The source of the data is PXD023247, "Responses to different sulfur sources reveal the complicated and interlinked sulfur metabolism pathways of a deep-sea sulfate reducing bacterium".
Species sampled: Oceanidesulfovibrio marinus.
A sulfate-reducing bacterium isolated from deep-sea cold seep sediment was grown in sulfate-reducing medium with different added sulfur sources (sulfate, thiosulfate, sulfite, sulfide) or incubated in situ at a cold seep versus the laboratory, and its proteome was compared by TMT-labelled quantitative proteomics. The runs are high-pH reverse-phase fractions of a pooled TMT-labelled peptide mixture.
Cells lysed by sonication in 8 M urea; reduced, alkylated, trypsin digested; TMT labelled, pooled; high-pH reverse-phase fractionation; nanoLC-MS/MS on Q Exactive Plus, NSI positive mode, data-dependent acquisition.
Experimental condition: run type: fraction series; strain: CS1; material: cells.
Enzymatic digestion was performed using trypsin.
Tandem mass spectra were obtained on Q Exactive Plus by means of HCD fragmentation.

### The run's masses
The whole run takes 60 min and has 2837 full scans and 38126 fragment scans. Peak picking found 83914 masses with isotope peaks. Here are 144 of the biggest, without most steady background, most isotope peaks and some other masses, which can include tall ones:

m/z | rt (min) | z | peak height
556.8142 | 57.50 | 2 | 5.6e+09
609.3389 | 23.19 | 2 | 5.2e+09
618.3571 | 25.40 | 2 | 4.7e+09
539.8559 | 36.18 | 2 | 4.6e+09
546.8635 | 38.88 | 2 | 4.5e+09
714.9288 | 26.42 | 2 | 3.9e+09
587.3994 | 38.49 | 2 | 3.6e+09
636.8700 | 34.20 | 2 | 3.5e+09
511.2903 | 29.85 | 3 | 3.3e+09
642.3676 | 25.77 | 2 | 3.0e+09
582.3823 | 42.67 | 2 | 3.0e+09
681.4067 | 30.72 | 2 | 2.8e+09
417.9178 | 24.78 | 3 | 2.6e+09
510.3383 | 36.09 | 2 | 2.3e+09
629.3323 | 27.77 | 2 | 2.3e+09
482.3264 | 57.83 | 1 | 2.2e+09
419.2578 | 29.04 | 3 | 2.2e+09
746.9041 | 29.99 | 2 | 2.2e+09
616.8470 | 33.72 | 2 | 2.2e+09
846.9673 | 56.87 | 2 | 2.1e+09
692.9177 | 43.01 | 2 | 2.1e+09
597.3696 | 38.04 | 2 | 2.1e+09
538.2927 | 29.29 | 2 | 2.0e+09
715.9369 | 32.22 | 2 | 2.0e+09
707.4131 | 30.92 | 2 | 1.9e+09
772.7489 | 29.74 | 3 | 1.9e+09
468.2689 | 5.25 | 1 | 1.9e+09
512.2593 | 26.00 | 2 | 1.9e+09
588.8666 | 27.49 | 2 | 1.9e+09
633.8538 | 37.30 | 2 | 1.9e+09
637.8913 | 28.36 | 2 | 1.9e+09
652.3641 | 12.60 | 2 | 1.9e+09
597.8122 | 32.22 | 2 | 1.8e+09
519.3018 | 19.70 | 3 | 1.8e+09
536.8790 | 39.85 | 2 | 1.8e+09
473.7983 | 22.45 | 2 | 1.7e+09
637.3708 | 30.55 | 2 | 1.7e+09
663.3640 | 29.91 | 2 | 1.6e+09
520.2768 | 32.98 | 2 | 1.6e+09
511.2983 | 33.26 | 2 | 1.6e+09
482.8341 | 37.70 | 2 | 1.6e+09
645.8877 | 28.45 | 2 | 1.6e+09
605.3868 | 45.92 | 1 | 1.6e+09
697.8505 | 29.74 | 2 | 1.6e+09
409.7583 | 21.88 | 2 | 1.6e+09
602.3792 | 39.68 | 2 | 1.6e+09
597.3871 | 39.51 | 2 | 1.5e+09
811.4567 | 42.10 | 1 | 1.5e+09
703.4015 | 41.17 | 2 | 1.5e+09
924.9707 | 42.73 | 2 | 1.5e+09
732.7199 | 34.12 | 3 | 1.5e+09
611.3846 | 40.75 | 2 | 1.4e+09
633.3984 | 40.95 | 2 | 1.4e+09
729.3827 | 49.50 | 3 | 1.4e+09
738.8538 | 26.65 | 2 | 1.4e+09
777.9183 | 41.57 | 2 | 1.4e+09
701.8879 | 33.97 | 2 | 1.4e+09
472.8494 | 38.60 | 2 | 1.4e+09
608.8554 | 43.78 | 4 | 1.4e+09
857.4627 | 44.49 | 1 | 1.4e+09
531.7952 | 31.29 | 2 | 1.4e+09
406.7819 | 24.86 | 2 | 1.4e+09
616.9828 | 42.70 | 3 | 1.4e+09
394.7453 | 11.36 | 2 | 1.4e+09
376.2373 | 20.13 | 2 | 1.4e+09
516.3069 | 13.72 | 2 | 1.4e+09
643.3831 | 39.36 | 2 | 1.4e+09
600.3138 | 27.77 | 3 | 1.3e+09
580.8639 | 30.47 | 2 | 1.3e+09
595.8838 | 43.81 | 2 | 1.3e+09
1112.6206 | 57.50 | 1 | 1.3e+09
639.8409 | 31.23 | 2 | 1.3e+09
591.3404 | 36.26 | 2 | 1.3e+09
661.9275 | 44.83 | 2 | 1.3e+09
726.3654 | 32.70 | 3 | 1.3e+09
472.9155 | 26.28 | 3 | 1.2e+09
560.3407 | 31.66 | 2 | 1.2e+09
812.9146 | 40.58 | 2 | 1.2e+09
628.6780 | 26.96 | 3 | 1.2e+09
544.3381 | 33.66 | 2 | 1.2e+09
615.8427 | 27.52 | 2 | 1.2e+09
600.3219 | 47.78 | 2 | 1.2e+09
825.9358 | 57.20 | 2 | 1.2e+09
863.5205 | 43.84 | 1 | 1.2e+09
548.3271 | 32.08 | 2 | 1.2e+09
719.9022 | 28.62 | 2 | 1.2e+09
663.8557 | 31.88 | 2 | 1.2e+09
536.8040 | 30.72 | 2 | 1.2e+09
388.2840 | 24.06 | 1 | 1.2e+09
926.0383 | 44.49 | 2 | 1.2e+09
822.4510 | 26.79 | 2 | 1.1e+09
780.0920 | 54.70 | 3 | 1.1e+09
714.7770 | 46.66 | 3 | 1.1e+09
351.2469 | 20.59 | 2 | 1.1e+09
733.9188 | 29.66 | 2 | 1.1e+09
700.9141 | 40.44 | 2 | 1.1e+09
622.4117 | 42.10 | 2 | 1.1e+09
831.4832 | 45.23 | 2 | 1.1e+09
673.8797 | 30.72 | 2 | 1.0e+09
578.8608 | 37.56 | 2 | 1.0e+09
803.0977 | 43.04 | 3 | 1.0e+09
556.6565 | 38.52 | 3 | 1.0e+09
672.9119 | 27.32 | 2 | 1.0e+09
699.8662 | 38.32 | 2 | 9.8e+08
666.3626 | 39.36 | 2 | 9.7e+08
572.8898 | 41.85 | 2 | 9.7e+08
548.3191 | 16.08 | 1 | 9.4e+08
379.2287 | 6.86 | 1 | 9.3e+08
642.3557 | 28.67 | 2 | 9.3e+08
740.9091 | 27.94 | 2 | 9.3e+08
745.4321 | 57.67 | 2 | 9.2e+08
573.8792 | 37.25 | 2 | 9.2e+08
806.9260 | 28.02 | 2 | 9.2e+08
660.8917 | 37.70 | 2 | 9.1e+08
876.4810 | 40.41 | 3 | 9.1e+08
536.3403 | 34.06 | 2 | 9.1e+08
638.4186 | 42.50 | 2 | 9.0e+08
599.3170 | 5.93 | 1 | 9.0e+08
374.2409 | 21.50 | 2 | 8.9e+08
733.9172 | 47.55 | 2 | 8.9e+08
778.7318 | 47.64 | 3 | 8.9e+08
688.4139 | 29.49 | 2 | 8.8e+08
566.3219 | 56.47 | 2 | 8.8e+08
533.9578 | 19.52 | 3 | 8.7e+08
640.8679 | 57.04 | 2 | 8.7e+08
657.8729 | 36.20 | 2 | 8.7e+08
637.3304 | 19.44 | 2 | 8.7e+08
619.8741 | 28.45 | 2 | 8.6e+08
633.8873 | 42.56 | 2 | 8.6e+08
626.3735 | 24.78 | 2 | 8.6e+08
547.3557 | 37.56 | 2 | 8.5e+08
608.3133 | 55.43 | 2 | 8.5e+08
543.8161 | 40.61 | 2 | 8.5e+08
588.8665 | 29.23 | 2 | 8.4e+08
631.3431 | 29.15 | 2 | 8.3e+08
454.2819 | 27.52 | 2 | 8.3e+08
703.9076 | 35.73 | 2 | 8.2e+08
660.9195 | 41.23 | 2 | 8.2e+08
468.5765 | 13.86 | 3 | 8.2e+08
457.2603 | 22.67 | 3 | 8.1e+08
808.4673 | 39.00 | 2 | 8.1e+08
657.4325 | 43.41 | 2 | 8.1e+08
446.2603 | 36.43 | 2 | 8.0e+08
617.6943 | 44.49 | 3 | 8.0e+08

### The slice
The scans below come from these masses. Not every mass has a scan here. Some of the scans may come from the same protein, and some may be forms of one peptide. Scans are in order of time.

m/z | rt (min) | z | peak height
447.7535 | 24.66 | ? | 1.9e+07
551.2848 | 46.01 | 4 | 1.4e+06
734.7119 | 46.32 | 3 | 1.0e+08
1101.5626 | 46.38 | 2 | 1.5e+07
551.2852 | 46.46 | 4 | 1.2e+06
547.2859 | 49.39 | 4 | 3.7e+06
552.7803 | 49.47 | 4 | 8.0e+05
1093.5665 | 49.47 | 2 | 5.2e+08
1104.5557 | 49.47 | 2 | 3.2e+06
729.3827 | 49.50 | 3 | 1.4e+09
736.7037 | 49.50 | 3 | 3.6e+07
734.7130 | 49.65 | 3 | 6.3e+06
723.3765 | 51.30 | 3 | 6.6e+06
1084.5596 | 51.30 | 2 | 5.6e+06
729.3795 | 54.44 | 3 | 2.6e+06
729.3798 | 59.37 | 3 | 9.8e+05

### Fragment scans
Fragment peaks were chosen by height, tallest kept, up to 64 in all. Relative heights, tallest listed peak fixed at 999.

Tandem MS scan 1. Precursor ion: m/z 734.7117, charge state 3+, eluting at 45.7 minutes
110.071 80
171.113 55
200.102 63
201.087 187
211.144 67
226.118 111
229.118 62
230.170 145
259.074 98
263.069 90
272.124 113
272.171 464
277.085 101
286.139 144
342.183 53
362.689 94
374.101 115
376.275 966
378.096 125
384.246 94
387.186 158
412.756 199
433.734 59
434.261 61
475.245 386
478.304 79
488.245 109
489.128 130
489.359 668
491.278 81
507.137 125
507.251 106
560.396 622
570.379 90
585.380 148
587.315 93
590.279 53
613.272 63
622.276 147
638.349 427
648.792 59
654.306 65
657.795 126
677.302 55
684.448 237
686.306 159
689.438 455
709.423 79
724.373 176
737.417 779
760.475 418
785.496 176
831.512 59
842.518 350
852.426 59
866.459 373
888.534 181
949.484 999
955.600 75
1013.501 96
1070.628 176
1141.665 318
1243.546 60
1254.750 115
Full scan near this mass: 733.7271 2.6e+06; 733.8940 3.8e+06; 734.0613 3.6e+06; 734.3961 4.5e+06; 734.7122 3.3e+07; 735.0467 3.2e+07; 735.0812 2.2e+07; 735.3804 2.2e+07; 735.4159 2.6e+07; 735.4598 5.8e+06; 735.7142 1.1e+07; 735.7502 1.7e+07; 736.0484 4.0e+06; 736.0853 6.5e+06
Ion assignments: 376.275 -> y1, 489.359 -> y2, 560.396 -> y3, 689.438 -> y4, 760.475 -> y5, 831.512 -> y6, 888.534 -> y7, 434.261 -> b2, 491.278 -> b3, 638.349 -> b4, 737.417 -> b5, 866.459 -> b6, 1013.501 -> b7, 1243.546 -> b9, 709.423 -> a5, 200.102 -> int. AGA, 201.087 -> int. AE, 229.118 -> int. VE, 259.074 -> int. EM[Oxidation]-18, 263.069 -> int. M[Oxidation]D, 272.124 -> int. AAE, 277.085 -> int. EM[Oxidation], 378.096 -> int. M[Oxidation]DD, 507.137 -> int. EM[Oxidation]DD, 230.170 -> whole tag
Ranked matches:
- [TMT6plex]-GFGFVEM[Oxidation]DDAGAAEAIK[TMT6plex] (confident)
Source protein: RNA-binding protein (DQK91_13565, A0A6P1ZFQ6)
Probable co-eluting peptide: [TMT6plex]-LLEVTGIDAIPQHVSEPR (3+, m/z 735.08): 272.171 -> y2, 488.245 -> y4, 585.380 -> b3, 587.315 -> y5, 684.448 -> b4, 724.373 -> y6, 785.496 -> b5, 842.518 -> b6, 852.426 -> y7, 949.484 -> y8, 955.600 -> b7, 1070.628 -> b8, 1141.665 -> b9, 1254.750 -> b10

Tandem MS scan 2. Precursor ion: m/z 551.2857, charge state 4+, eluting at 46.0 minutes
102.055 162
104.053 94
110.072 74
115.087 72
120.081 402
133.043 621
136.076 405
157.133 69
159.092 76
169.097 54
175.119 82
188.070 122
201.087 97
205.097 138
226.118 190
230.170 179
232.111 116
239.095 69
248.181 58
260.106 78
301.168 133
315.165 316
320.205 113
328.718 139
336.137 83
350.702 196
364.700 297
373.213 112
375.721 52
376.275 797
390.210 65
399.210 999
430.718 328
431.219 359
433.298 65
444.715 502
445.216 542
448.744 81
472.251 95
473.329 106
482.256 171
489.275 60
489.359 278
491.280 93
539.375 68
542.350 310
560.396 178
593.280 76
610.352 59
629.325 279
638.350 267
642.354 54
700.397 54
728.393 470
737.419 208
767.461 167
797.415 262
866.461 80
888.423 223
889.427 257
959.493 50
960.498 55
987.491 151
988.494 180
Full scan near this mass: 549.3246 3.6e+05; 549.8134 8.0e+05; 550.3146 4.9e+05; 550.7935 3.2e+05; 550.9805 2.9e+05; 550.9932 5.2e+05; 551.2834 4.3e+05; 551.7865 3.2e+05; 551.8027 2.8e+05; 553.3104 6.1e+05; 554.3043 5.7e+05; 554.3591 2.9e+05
Same neutral mass as scan 1, in a different charge state and at about the same time. Shared peaks include that scan's b3, b4, b5, b6, y1, y2 and y3.
Ion assignments: 376.275 -> y1, 489.359 -> y2, 560.396 -> y3, 491.280 -> b3, 638.350 -> b4, 737.419 -> b5, 866.461 -> b6, 610.352 -> a4, 102.055 -> Imm-E, 104.053 -> Imm-M, 120.081 -> Imm-F, 230.170 -> whole tag
Ranked matches:
- [TMT6plex]-GFGFVEM[Oxidation]DDAGAAEAIK[TMT6plex] (fairly confident)
Source protein: RNA-binding protein (DQK91_13565, A0A6P1ZFQ6)

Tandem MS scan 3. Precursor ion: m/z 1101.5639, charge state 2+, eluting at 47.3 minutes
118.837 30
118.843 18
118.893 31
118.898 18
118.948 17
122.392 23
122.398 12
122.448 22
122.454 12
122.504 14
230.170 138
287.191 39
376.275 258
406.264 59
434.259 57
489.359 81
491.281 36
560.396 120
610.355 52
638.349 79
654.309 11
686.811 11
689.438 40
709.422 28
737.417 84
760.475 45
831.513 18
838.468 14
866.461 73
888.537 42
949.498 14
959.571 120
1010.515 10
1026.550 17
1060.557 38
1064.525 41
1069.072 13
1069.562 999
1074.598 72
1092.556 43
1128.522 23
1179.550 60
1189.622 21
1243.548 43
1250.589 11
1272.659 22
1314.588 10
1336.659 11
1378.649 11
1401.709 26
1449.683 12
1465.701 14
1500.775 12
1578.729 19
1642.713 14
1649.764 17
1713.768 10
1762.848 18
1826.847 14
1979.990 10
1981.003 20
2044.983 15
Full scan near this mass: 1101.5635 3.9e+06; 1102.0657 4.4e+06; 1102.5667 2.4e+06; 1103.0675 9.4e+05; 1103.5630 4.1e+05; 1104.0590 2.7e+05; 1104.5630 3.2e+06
The same neutral mass as scan 1, at another charge, but 2 min later. Shared peaks include that scan's b9, y1, y2, y3, y4, y5, y6 and y7.
Ion assignments: 376.275 -> y1, 489.359 -> y2, 560.396 -> y3, 689.438 -> y4, 760.475 -> y5, 831.513 -> y6, 888.537 -> y7, 959.571 -> y8, 1074.598 -> y9, 1189.622 -> y10, 1336.659 -> y11, 1465.701 -> y12, 287.191 -> b1, 434.259 -> b2, 491.281 -> b3, 638.349 -> b4, 737.417 -> b5, 866.461 -> b6, 1128.522 -> b8, 1243.548 -> b9, 1314.588 -> b10, 1642.713 -> b14, 1713.768 -> b15, 1826.847 -> b16, 1272.659 -> y11-64, 1401.709 -> y12-64, 1500.775 -> y13-64, 949.498 -> b7-64, 1064.525 -> b8-64, 1179.550 -> b9-64, 1250.589 -> b10-64, 1378.649 -> b12-64, 1449.683 -> b13-64, 1578.729 -> b14-64, 1649.764 -> b15-64, 1762.848 -> b16-64, 406.264 -> a2, 610.355 -> a4, 709.422 -> a5, 838.468 -> a6, 1069.562 -> prec-64^2, 1092.556 -> prec-18^2, 230.170 -> whole tag
Ranked matches:
- [TMT6plex]-GFGFVEM[Oxidation]DDAGAAEAIK[TMT6plex] (confident)
Source protein: RNA-binding protein (DQK91_13565, A0A6P1ZFQ6)

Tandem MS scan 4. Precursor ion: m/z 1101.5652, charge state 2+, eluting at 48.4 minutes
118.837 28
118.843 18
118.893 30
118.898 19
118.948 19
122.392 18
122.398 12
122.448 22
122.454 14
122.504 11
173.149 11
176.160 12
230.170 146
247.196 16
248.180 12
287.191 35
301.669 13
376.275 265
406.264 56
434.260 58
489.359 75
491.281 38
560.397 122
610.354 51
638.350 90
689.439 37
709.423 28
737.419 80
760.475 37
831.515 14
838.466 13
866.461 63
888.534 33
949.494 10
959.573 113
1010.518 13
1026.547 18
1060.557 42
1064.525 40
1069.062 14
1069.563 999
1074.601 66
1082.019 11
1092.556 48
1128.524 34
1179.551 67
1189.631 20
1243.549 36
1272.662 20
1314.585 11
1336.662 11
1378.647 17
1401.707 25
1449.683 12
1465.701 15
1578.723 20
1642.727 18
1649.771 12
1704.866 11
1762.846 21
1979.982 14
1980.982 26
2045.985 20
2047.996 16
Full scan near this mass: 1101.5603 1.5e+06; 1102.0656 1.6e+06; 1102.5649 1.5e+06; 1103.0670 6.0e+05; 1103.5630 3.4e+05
The same neutral mass as scan 2, at another charge, but 2 min later. Shared peaks include that scan's b3, b4, b5, b6, y1, y2 and y3.
Ion assignments: 376.275 -> y1, 489.359 -> y2, 560.397 -> y3, 689.439 -> y4, 760.475 -> y5, 831.515 -> y6, 888.534 -> y7, 959.573 -> y8, 1074.601 -> y9, 1189.631 -> y10, 1336.662 -> y11, 1465.701 -> y12, 287.191 -> b1, 434.260 -> b2, 491.281 -> b3, 638.350 -> b4, 737.419 -> b5, 866.461 -> b6, 1128.524 -> b8, 1243.549 -> b9, 1314.585 -> b10, 1642.727 -> b14, 1272.662 -> y11-64, 1401.707 -> y12-64, 1704.866 -> y15-64, 949.494 -> b7-64, 1064.525 -> b8-64, 1179.551 -> b9-64, 1378.647 -> b12-64, 1449.683 -> b13-64, 1578.723 -> b14-64, 1649.771 -> b15-64, 1762.846 -> b16-64, 406.264 -> a2, 610.354 -> a4, 709.423 -> a5, 838.466 -> a6, 1069.563 -> prec-64^2, 1092.556 -> prec-18^2, 230.170 -> whole tag
Ranked matches:
- [TMT6plex]-GFGFVEM[Oxidation]DDAGAAEAIK[TMT6plex] (confident)
Source protein: RNA-binding protein (DQK91_13565, A0A6P1ZFQ6)

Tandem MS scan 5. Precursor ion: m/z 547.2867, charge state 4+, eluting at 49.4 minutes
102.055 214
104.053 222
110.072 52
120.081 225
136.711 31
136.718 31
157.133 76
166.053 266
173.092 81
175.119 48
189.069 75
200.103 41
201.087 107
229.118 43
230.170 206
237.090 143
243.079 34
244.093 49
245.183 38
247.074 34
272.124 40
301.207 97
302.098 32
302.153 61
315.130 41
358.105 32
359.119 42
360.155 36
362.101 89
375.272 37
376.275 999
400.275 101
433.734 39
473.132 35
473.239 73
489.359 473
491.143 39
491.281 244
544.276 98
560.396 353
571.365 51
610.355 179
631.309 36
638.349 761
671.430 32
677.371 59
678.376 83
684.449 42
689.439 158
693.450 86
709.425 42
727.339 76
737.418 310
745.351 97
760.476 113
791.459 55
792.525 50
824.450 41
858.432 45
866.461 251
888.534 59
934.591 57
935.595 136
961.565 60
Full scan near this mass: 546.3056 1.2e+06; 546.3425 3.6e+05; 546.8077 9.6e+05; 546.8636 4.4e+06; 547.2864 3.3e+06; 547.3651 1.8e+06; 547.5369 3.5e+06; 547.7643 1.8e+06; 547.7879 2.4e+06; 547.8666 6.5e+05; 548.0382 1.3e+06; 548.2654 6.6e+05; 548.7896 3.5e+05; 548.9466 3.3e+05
Against scan 3, the neutral mass is about 16.00 Da lighter. Recurring here: scan 3's b5, b6, y1, y2, y3, y4, y5 and y7.
Ion assignments: 376.275 -> y1, 489.359 -> y2, 245.183 -> y2^2, 560.396 -> y3, 689.439 -> y4, 760.476 -> y5, 888.534 -> y7, 491.281 -> b3, 638.349 -> b4, 737.418 -> b5, 866.461 -> b6, 671.430 -> y4-18, 610.355 -> a4, 709.425 -> a5, 173.092 -> int. AE-28, 200.103 -> int. AGA, 201.087 -> int. AE, 229.118 -> int. VE, 244.093 -> int. DAG, 247.074 -> int. MD, 272.124 -> int. AAE, 302.098 -> int. DDA, 315.130 -> int. DAGA, 359.119 -> int. DDAG, 362.101 -> int. MDD, 491.143 -> int. EMDD, 102.055 -> Imm-E, 104.053 -> Imm-M, 120.081 -> Imm-F, 230.170 -> whole tag
Ranked matches:
- [TMT6plex]-GFGFVEMDDAGAAEAIK[TMT6plex] (confident)
Source protein: RNA-binding protein (DQK91_13565, A0A6P1ZFQ6)

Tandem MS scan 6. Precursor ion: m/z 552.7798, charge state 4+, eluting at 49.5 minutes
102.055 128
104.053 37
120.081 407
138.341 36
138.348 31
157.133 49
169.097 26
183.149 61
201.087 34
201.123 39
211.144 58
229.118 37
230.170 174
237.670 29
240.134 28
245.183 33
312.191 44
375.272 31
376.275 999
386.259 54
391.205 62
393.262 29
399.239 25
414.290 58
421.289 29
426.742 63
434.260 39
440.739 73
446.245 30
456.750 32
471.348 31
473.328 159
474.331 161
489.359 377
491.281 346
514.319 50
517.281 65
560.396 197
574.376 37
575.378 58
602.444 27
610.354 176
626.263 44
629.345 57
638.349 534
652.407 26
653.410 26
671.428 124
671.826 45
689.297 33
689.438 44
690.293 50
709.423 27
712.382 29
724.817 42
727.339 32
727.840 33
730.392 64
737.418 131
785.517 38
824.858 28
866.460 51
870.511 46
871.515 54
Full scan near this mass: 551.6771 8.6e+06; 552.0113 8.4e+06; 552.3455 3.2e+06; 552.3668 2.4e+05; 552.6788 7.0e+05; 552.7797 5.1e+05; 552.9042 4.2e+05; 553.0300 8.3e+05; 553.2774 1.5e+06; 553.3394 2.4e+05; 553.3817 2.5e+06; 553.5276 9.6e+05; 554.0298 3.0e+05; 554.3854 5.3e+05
Relative to scan 5, this peptide measures about 21.97 Da heavier. The peaks in common include scan 5's b4, b5, b6, y1, y2, y2^2, y3 and y4.
Ion assignments: 376.275 -> y1, 489.359 -> y2, 245.183 -> y2^2, 560.396 -> y3, 689.438 -> y4, 671.826 -> y11^2, 434.260 -> b2, 491.281 -> b3, 638.349 -> b4, 737.418 -> b5, 866.460 -> b6, 471.348 -> y2-18, 671.428 -> y4-18, 871.515 -> y7-17, 727.339 -> y12-18^2, 727.840 -> y12-17^2, 610.354 -> a4, 709.423 -> a5, 201.087 -> int. AE, 201.123 -> int. VE-28, 229.118 -> int. VE, 102.055 -> Imm-E, 104.053 -> Imm-M, 120.081 -> Imm-F, 230.170 -> whole tag
Ranked matches:
- [TMT6plex]-GFGFVEMDDAGAAEAIK[TMT6plex], carrying a sodium ion in place of a proton (+21.982 Da) at an undetermined site (fairly confident)
Source protein: RNA-binding protein (DQK91_13565, A0A6P1ZFQ6)

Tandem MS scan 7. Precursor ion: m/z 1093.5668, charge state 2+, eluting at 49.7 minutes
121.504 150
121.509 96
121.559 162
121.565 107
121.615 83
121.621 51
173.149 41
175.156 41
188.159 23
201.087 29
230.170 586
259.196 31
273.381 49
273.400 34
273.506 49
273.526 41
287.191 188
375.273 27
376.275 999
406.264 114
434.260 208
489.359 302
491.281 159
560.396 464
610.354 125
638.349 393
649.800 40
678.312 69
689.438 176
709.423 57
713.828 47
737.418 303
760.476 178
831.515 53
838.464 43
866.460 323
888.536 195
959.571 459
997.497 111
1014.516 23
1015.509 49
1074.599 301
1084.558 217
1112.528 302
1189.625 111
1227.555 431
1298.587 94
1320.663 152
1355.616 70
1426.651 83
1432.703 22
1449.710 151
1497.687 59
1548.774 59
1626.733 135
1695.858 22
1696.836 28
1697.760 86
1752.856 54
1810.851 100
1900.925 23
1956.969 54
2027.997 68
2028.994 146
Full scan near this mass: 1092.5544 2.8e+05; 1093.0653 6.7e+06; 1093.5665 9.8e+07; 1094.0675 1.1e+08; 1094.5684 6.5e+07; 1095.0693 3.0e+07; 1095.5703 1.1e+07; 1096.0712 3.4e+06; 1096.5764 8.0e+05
Same neutral mass as scan 5, at another charge and at about the same time. Shared peaks include that scan's b5, b6, y1, y2, y3, y4, y5 and y7.
Ion assignments: 376.275 -> y1, 489.359 -> y2, 560.396 -> y3, 689.438 -> y4, 760.476 -> y5, 831.515 -> y6, 888.536 -> y7, 959.571 -> y8, 1074.599 -> y9, 1189.625 -> y10, 1320.663 -> y11, 1449.710 -> y12, 1548.774 -> y13, 1695.858 -> y14, 1752.856 -> y15, 287.191 -> b1, 434.260 -> b2, 491.281 -> b3, 638.349 -> b4, 737.418 -> b5, 866.460 -> b6, 997.497 -> b7, 1112.528 -> b8, 1227.555 -> b9, 1298.587 -> b10, 1355.616 -> b11, 1426.651 -> b12, 1497.687 -> b13, 1626.733 -> b14, 1697.760 -> b15, 1810.851 -> b16, 259.196 -> a1, 406.264 -> a2, 610.354 -> a4, 709.423 -> a5, 838.464 -> a6, 1084.558 -> prec-18^2, 201.087 -> int. AE, 230.170 -> whole tag
Ranked matches:
- [TMT6plex]-GFGFVEMDDAGAAEAIK[TMT6plex] (confident)
Source protein: RNA-binding protein (DQK91_13565, A0A6P1ZFQ6)

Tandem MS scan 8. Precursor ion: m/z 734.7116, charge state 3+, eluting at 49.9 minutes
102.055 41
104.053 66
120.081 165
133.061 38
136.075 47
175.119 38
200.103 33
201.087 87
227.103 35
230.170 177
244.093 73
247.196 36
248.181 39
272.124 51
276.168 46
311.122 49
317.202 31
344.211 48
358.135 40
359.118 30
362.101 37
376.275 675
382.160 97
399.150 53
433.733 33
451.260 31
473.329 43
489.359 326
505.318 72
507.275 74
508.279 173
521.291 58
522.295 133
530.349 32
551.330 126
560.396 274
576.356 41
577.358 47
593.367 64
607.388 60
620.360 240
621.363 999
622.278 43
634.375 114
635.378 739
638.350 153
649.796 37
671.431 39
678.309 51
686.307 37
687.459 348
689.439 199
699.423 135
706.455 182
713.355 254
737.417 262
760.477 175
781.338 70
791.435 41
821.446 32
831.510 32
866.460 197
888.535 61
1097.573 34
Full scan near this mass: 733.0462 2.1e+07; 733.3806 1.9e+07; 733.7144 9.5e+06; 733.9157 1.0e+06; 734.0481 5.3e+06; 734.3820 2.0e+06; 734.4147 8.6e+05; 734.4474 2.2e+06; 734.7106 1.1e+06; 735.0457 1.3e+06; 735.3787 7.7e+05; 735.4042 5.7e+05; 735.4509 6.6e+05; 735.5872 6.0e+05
The same neutral mass as scan 3, at another charge, but 3 min later. Shared peaks include that scan's b6, y1, y2, y3, y4, y5, y6 and y7.
Ion assignments: 376.275 -> y1, 489.359 -> y2, 560.396 -> y3, 689.439 -> y4, 760.477 -> y5, 831.510 -> y6, 888.535 -> y7, 638.350 -> b4, 737.417 -> b5, 866.460 -> b6, 671.431 -> y4-18, 200.103 -> int. AGA, 244.093 -> int. DAG, 272.124 -> int. AAE, 359.118 -> int. DDAG, 102.055 -> Imm-E, 104.053 -> Imm-M, 120.081 -> Imm-F, 230.170 -> whole tag
Ranked matches:
- [TMT6plex]-GFGFVEM[Oxidation]DDAGAAEAIK[TMT6plex] (confident)
Source protein: RNA-binding protein (DQK91_13565, A0A6P1ZFQ6)

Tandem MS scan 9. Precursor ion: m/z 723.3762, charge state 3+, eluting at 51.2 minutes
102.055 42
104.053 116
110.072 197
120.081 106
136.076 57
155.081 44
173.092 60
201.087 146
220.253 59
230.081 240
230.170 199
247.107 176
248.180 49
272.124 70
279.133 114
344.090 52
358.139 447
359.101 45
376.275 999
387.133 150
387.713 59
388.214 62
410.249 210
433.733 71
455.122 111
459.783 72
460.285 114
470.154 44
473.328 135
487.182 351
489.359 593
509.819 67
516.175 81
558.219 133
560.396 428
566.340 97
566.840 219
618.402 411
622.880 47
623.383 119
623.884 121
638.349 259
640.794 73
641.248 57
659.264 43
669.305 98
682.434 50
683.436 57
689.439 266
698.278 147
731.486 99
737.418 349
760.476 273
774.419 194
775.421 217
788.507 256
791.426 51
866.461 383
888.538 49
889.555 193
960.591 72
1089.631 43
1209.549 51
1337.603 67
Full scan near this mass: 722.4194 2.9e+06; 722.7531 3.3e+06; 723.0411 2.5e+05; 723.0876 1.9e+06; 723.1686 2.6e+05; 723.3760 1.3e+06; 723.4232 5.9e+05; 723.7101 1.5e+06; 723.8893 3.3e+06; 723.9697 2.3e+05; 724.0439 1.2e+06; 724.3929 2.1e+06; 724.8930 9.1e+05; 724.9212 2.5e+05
Ion assignments: 376.275 -> y1, 489.359 -> y2, 560.396 -> y3, 689.439 -> y4, 760.476 -> y5, 888.538 -> y7, 638.349 -> b4, 737.418 -> b5, 866.461 -> b6, 1209.549 -> b9, 1337.603 -> b11, 272.124 -> int. AAE, 344.090 -> int. MDD[Dehydrated], 102.055 -> Imm-E, 104.053 -> Imm-M, 120.081 -> Imm-F, 230.170 -> whole tag
Ranked matches:
- [TMT6plex]-GFGFVEMDD[Dehydrated]AGAAEAIK[TMT6plex] (tentative)
- [TMT6plex]-GFGFVEMD[Dehydrated]DAGAAEAIK[TMT6plex] (tentative)
The peaks do not settle the modification site.
Source protein: RNA-binding protein (DQK91_13565, A0A6P1ZFQ6)

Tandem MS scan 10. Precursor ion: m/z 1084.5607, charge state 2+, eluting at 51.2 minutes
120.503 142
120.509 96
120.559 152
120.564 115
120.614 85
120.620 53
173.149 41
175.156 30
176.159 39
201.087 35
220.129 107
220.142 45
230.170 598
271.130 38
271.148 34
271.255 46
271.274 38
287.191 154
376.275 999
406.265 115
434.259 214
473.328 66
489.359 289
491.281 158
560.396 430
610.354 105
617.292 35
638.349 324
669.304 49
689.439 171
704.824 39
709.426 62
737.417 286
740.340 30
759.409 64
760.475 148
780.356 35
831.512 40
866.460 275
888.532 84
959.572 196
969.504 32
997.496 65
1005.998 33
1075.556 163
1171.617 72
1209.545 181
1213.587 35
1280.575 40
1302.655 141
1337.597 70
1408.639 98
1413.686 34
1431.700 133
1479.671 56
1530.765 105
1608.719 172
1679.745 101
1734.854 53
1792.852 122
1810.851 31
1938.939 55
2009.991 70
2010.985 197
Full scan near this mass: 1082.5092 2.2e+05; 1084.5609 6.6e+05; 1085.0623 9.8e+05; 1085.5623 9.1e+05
Ion assignments: 376.275 -> y1, 489.359 -> y2, 560.396 -> y3, 689.439 -> y4, 760.475 -> y5, 831.512 -> y6, 888.532 -> y7, 959.572 -> y8, 1171.617 -> y10, 1302.655 -> y11, 1431.700 -> y12, 1530.765 -> y13, 1734.854 -> y15, 287.191 -> b1, 434.259 -> b2, 491.281 -> b3, 638.349 -> b4, 737.417 -> b5, 866.460 -> b6, 997.496 -> b7, 1209.545 -> b9, 1280.575 -> b10, 1337.597 -> b11, 1408.639 -> b12, 1479.671 -> b13, 1608.719 -> b14, 1679.745 -> b15, 1792.852 -> b16, 1413.686 -> y12-18, 406.265 -> a2, 610.354 -> a4, 709.426 -> a5, 969.504 -> a7, 1075.556 -> prec-18^2, 201.087 -> int. AE, 230.170 -> whole tag
Ranked matches:
- [TMT6plex]-GFGFVEMDD[Dehydrated]AGAAEAIK[TMT6plex] (tentative)
- [TMT6plex]-GFGFVEMD[Dehydrated]DAGAAEAIK[TMT6plex] (tentative)
The peaks do not settle the modification site.
Source protein: RNA-binding protein (DQK91_13565, A0A6P1ZFQ6)

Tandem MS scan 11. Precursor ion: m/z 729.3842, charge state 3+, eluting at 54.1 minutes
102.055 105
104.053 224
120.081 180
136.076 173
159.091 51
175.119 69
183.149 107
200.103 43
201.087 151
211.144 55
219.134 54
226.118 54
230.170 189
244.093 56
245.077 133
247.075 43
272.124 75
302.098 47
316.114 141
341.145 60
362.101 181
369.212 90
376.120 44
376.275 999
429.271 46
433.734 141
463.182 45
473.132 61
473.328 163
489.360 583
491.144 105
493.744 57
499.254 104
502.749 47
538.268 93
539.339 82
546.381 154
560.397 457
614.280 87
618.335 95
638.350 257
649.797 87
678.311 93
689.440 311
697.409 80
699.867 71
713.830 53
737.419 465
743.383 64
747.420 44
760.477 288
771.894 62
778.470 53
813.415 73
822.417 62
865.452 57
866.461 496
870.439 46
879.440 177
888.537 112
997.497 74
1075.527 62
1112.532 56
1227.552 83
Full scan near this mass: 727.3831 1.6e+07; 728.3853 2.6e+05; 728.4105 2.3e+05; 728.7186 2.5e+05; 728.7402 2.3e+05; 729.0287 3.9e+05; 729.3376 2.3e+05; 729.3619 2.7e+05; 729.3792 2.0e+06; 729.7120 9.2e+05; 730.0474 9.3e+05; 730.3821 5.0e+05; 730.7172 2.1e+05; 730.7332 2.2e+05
Same neutral mass as scan 7, in a different charge state, but 4 min later. Recurring here: scan 7's b8, b9, y1, y2, y3, y4, y5 and y7.
Ion assignments: 376.275 -> y1, 489.360 -> y2, 560.397 -> y3, 689.440 -> y4, 760.477 -> y5, 888.537 -> y7, 638.350 -> b4, 737.419 -> b5, 866.461 -> b6, 997.497 -> b7, 1112.532 -> b8, 1227.552 -> b9, 200.103 -> int. AGA, 201.087 -> int. AE, 244.093 -> int. DAG, 247.075 -> int. MD, 272.124 -> int. AAE, 302.098 -> int. DDA, 362.101 -> int. MDD, 376.120 -> int. EMD, 491.144 -> int. EMDD, 102.055 -> Imm-E, 104.053 -> Imm-M, 120.081 -> Imm-F, 230.170 -> whole tag
Ranked matches:
- [TMT6plex]-GFGFVEMDDAGAAEAIK[TMT6plex] (fairly confident)
Source protein: RNA-binding protein (DQK91_13565, A0A6P1ZFQ6)

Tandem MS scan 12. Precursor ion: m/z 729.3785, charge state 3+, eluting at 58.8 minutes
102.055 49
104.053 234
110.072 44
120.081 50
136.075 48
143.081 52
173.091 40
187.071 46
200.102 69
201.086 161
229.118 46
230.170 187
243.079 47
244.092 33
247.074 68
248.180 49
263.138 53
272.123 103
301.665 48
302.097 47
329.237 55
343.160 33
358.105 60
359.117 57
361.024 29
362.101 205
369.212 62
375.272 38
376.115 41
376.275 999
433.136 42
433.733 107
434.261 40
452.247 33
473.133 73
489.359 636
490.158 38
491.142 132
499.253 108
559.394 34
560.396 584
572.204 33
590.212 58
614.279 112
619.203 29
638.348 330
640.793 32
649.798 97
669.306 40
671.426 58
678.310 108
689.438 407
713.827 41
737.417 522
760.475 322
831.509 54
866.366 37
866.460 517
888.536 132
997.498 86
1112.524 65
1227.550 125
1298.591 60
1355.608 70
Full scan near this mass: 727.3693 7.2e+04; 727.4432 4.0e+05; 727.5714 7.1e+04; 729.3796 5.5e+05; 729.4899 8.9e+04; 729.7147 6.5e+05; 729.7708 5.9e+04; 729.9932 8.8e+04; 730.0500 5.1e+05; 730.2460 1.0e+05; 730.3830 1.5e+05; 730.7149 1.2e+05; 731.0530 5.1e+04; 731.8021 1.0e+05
Same neutral mass as scan 5, in a different charge state, but 9 min later. The peaks in common include scan 5's b5, b6, y1, y2, y3, y4, y5 and y7.
Ion assignments: 376.275 -> y1, 489.359 -> y2, 560.396 -> y3, 689.438 -> y4, 760.475 -> y5, 831.509 -> y6, 888.536 -> y7, 434.261 -> b2, 638.348 -> b4, 737.417 -> b5, 866.460 -> b6, 997.498 -> b7, 1112.524 -> b8, 1227.550 -> b9, 1298.591 -> b10, 1355.608 -> b11, 671.426 -> y4-18, 143.081 -> int. AA, 173.091 -> int. AE-28, 187.071 -> int. DA, 200.102 -> int. AGA, 201.086 -> int. AE, 229.118 -> int. VE, 244.092 -> int. DAG, 247.074 -> int. MD, 272.123 -> int. AAE, 302.097 -> int. DDA, 343.160 -> int. AAEA, 358.105 -> int. EMD-18, 359.117 -> int. DDAG, 362.101 -> int. MDD, 376.115 -> int. EMD, 433.136 -> int. MDDA, 491.142 -> int. EMDD, 102.055 -> Imm-E, 104.053 -> Imm-M, 120.081 -> Imm-F, 230.170 -> whole tag
Ranked matches:
- [TMT6plex]-GFGFVEMDDAGAAEAIK[TMT6plex] (confident)
Source protein: RNA-binding protein (DQK91_13565, A0A6P1ZFQ6)

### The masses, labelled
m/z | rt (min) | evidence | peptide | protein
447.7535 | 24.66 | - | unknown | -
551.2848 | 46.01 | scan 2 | [TMT6plex]-GFGFVEM[Oxidation]DDAGAAEAIK[TMT6plex] | RNA-binding protein (A0A6P1ZFQ6)
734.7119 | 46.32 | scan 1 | [TMT6plex]-GFGFVEM[Oxidation]DDAGAAEAIK[TMT6plex] | RNA-binding protein (A0A6P1ZFQ6)
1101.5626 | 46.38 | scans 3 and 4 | [TMT6plex]-GFGFVEM[Oxidation]DDAGAAEAIK[TMT6plex] | RNA-binding protein (A0A6P1ZFQ6)
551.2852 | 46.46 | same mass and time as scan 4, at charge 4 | [TMT6plex]-GFGFVEM[Oxidation]DDAGAAEAIK[TMT6plex] | RNA-binding protein (A0A6P1ZFQ6)
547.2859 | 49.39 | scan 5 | [TMT6plex]-GFGFVEMDDAGAAEAIK[TMT6plex] | RNA-binding protein (A0A6P1ZFQ6)
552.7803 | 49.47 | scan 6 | [TMT6plex]-GFGFVEMDDAGAAEAIK[TMT6plex] and a sodium ion in place of a proton (+21.982 Da), position not fixed by the fragments | RNA-binding protein (A0A6P1ZFQ6)
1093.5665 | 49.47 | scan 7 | [TMT6plex]-GFGFVEMDDAGAAEAIK[TMT6plex] | RNA-binding protein (A0A6P1ZFQ6)
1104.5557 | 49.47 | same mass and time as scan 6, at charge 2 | [TMT6plex]-GFGFVEMDDAGAAEAIK[TMT6plex] plus a sodium ion in place of a proton (+21.982 Da), site not determined | RNA-binding protein (A0A6P1ZFQ6)
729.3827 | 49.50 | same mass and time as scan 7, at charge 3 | [TMT6plex]-GFGFVEMDDAGAAEAIK[TMT6plex] | RNA-binding protein (A0A6P1ZFQ6)
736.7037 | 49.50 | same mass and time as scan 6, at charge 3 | [TMT6plex]-GFGFVEMDDAGAAEAIK[TMT6plex] with a sodium ion in place of a proton (+21.982 Da); the site is not settled | RNA-binding protein (A0A6P1ZFQ6)
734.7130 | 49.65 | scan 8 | [TMT6plex]-GFGFVEM[Oxidation]DDAGAAEAIK[TMT6plex] | RNA-binding protein (A0A6P1ZFQ6)
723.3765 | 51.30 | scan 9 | [TMT6plex]-GFGFVEMDD[Dehydrated]AGAAEAIK[TMT6plex] (site uncertain) | RNA-binding protein (A0A6P1ZFQ6)
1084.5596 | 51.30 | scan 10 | [TMT6plex]-GFGFVEMDD[Dehydrated]AGAAEAIK[TMT6plex] (site uncertain) | RNA-binding protein (A0A6P1ZFQ6)
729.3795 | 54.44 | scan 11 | [TMT6plex]-GFGFVEMDDAGAAEAIK[TMT6plex] | RNA-binding protein (A0A6P1ZFQ6)
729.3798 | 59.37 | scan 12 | [TMT6plex]-GFGFVEMDDAGAAEAIK[TMT6plex] | RNA-binding protein (A0A6P1ZFQ6)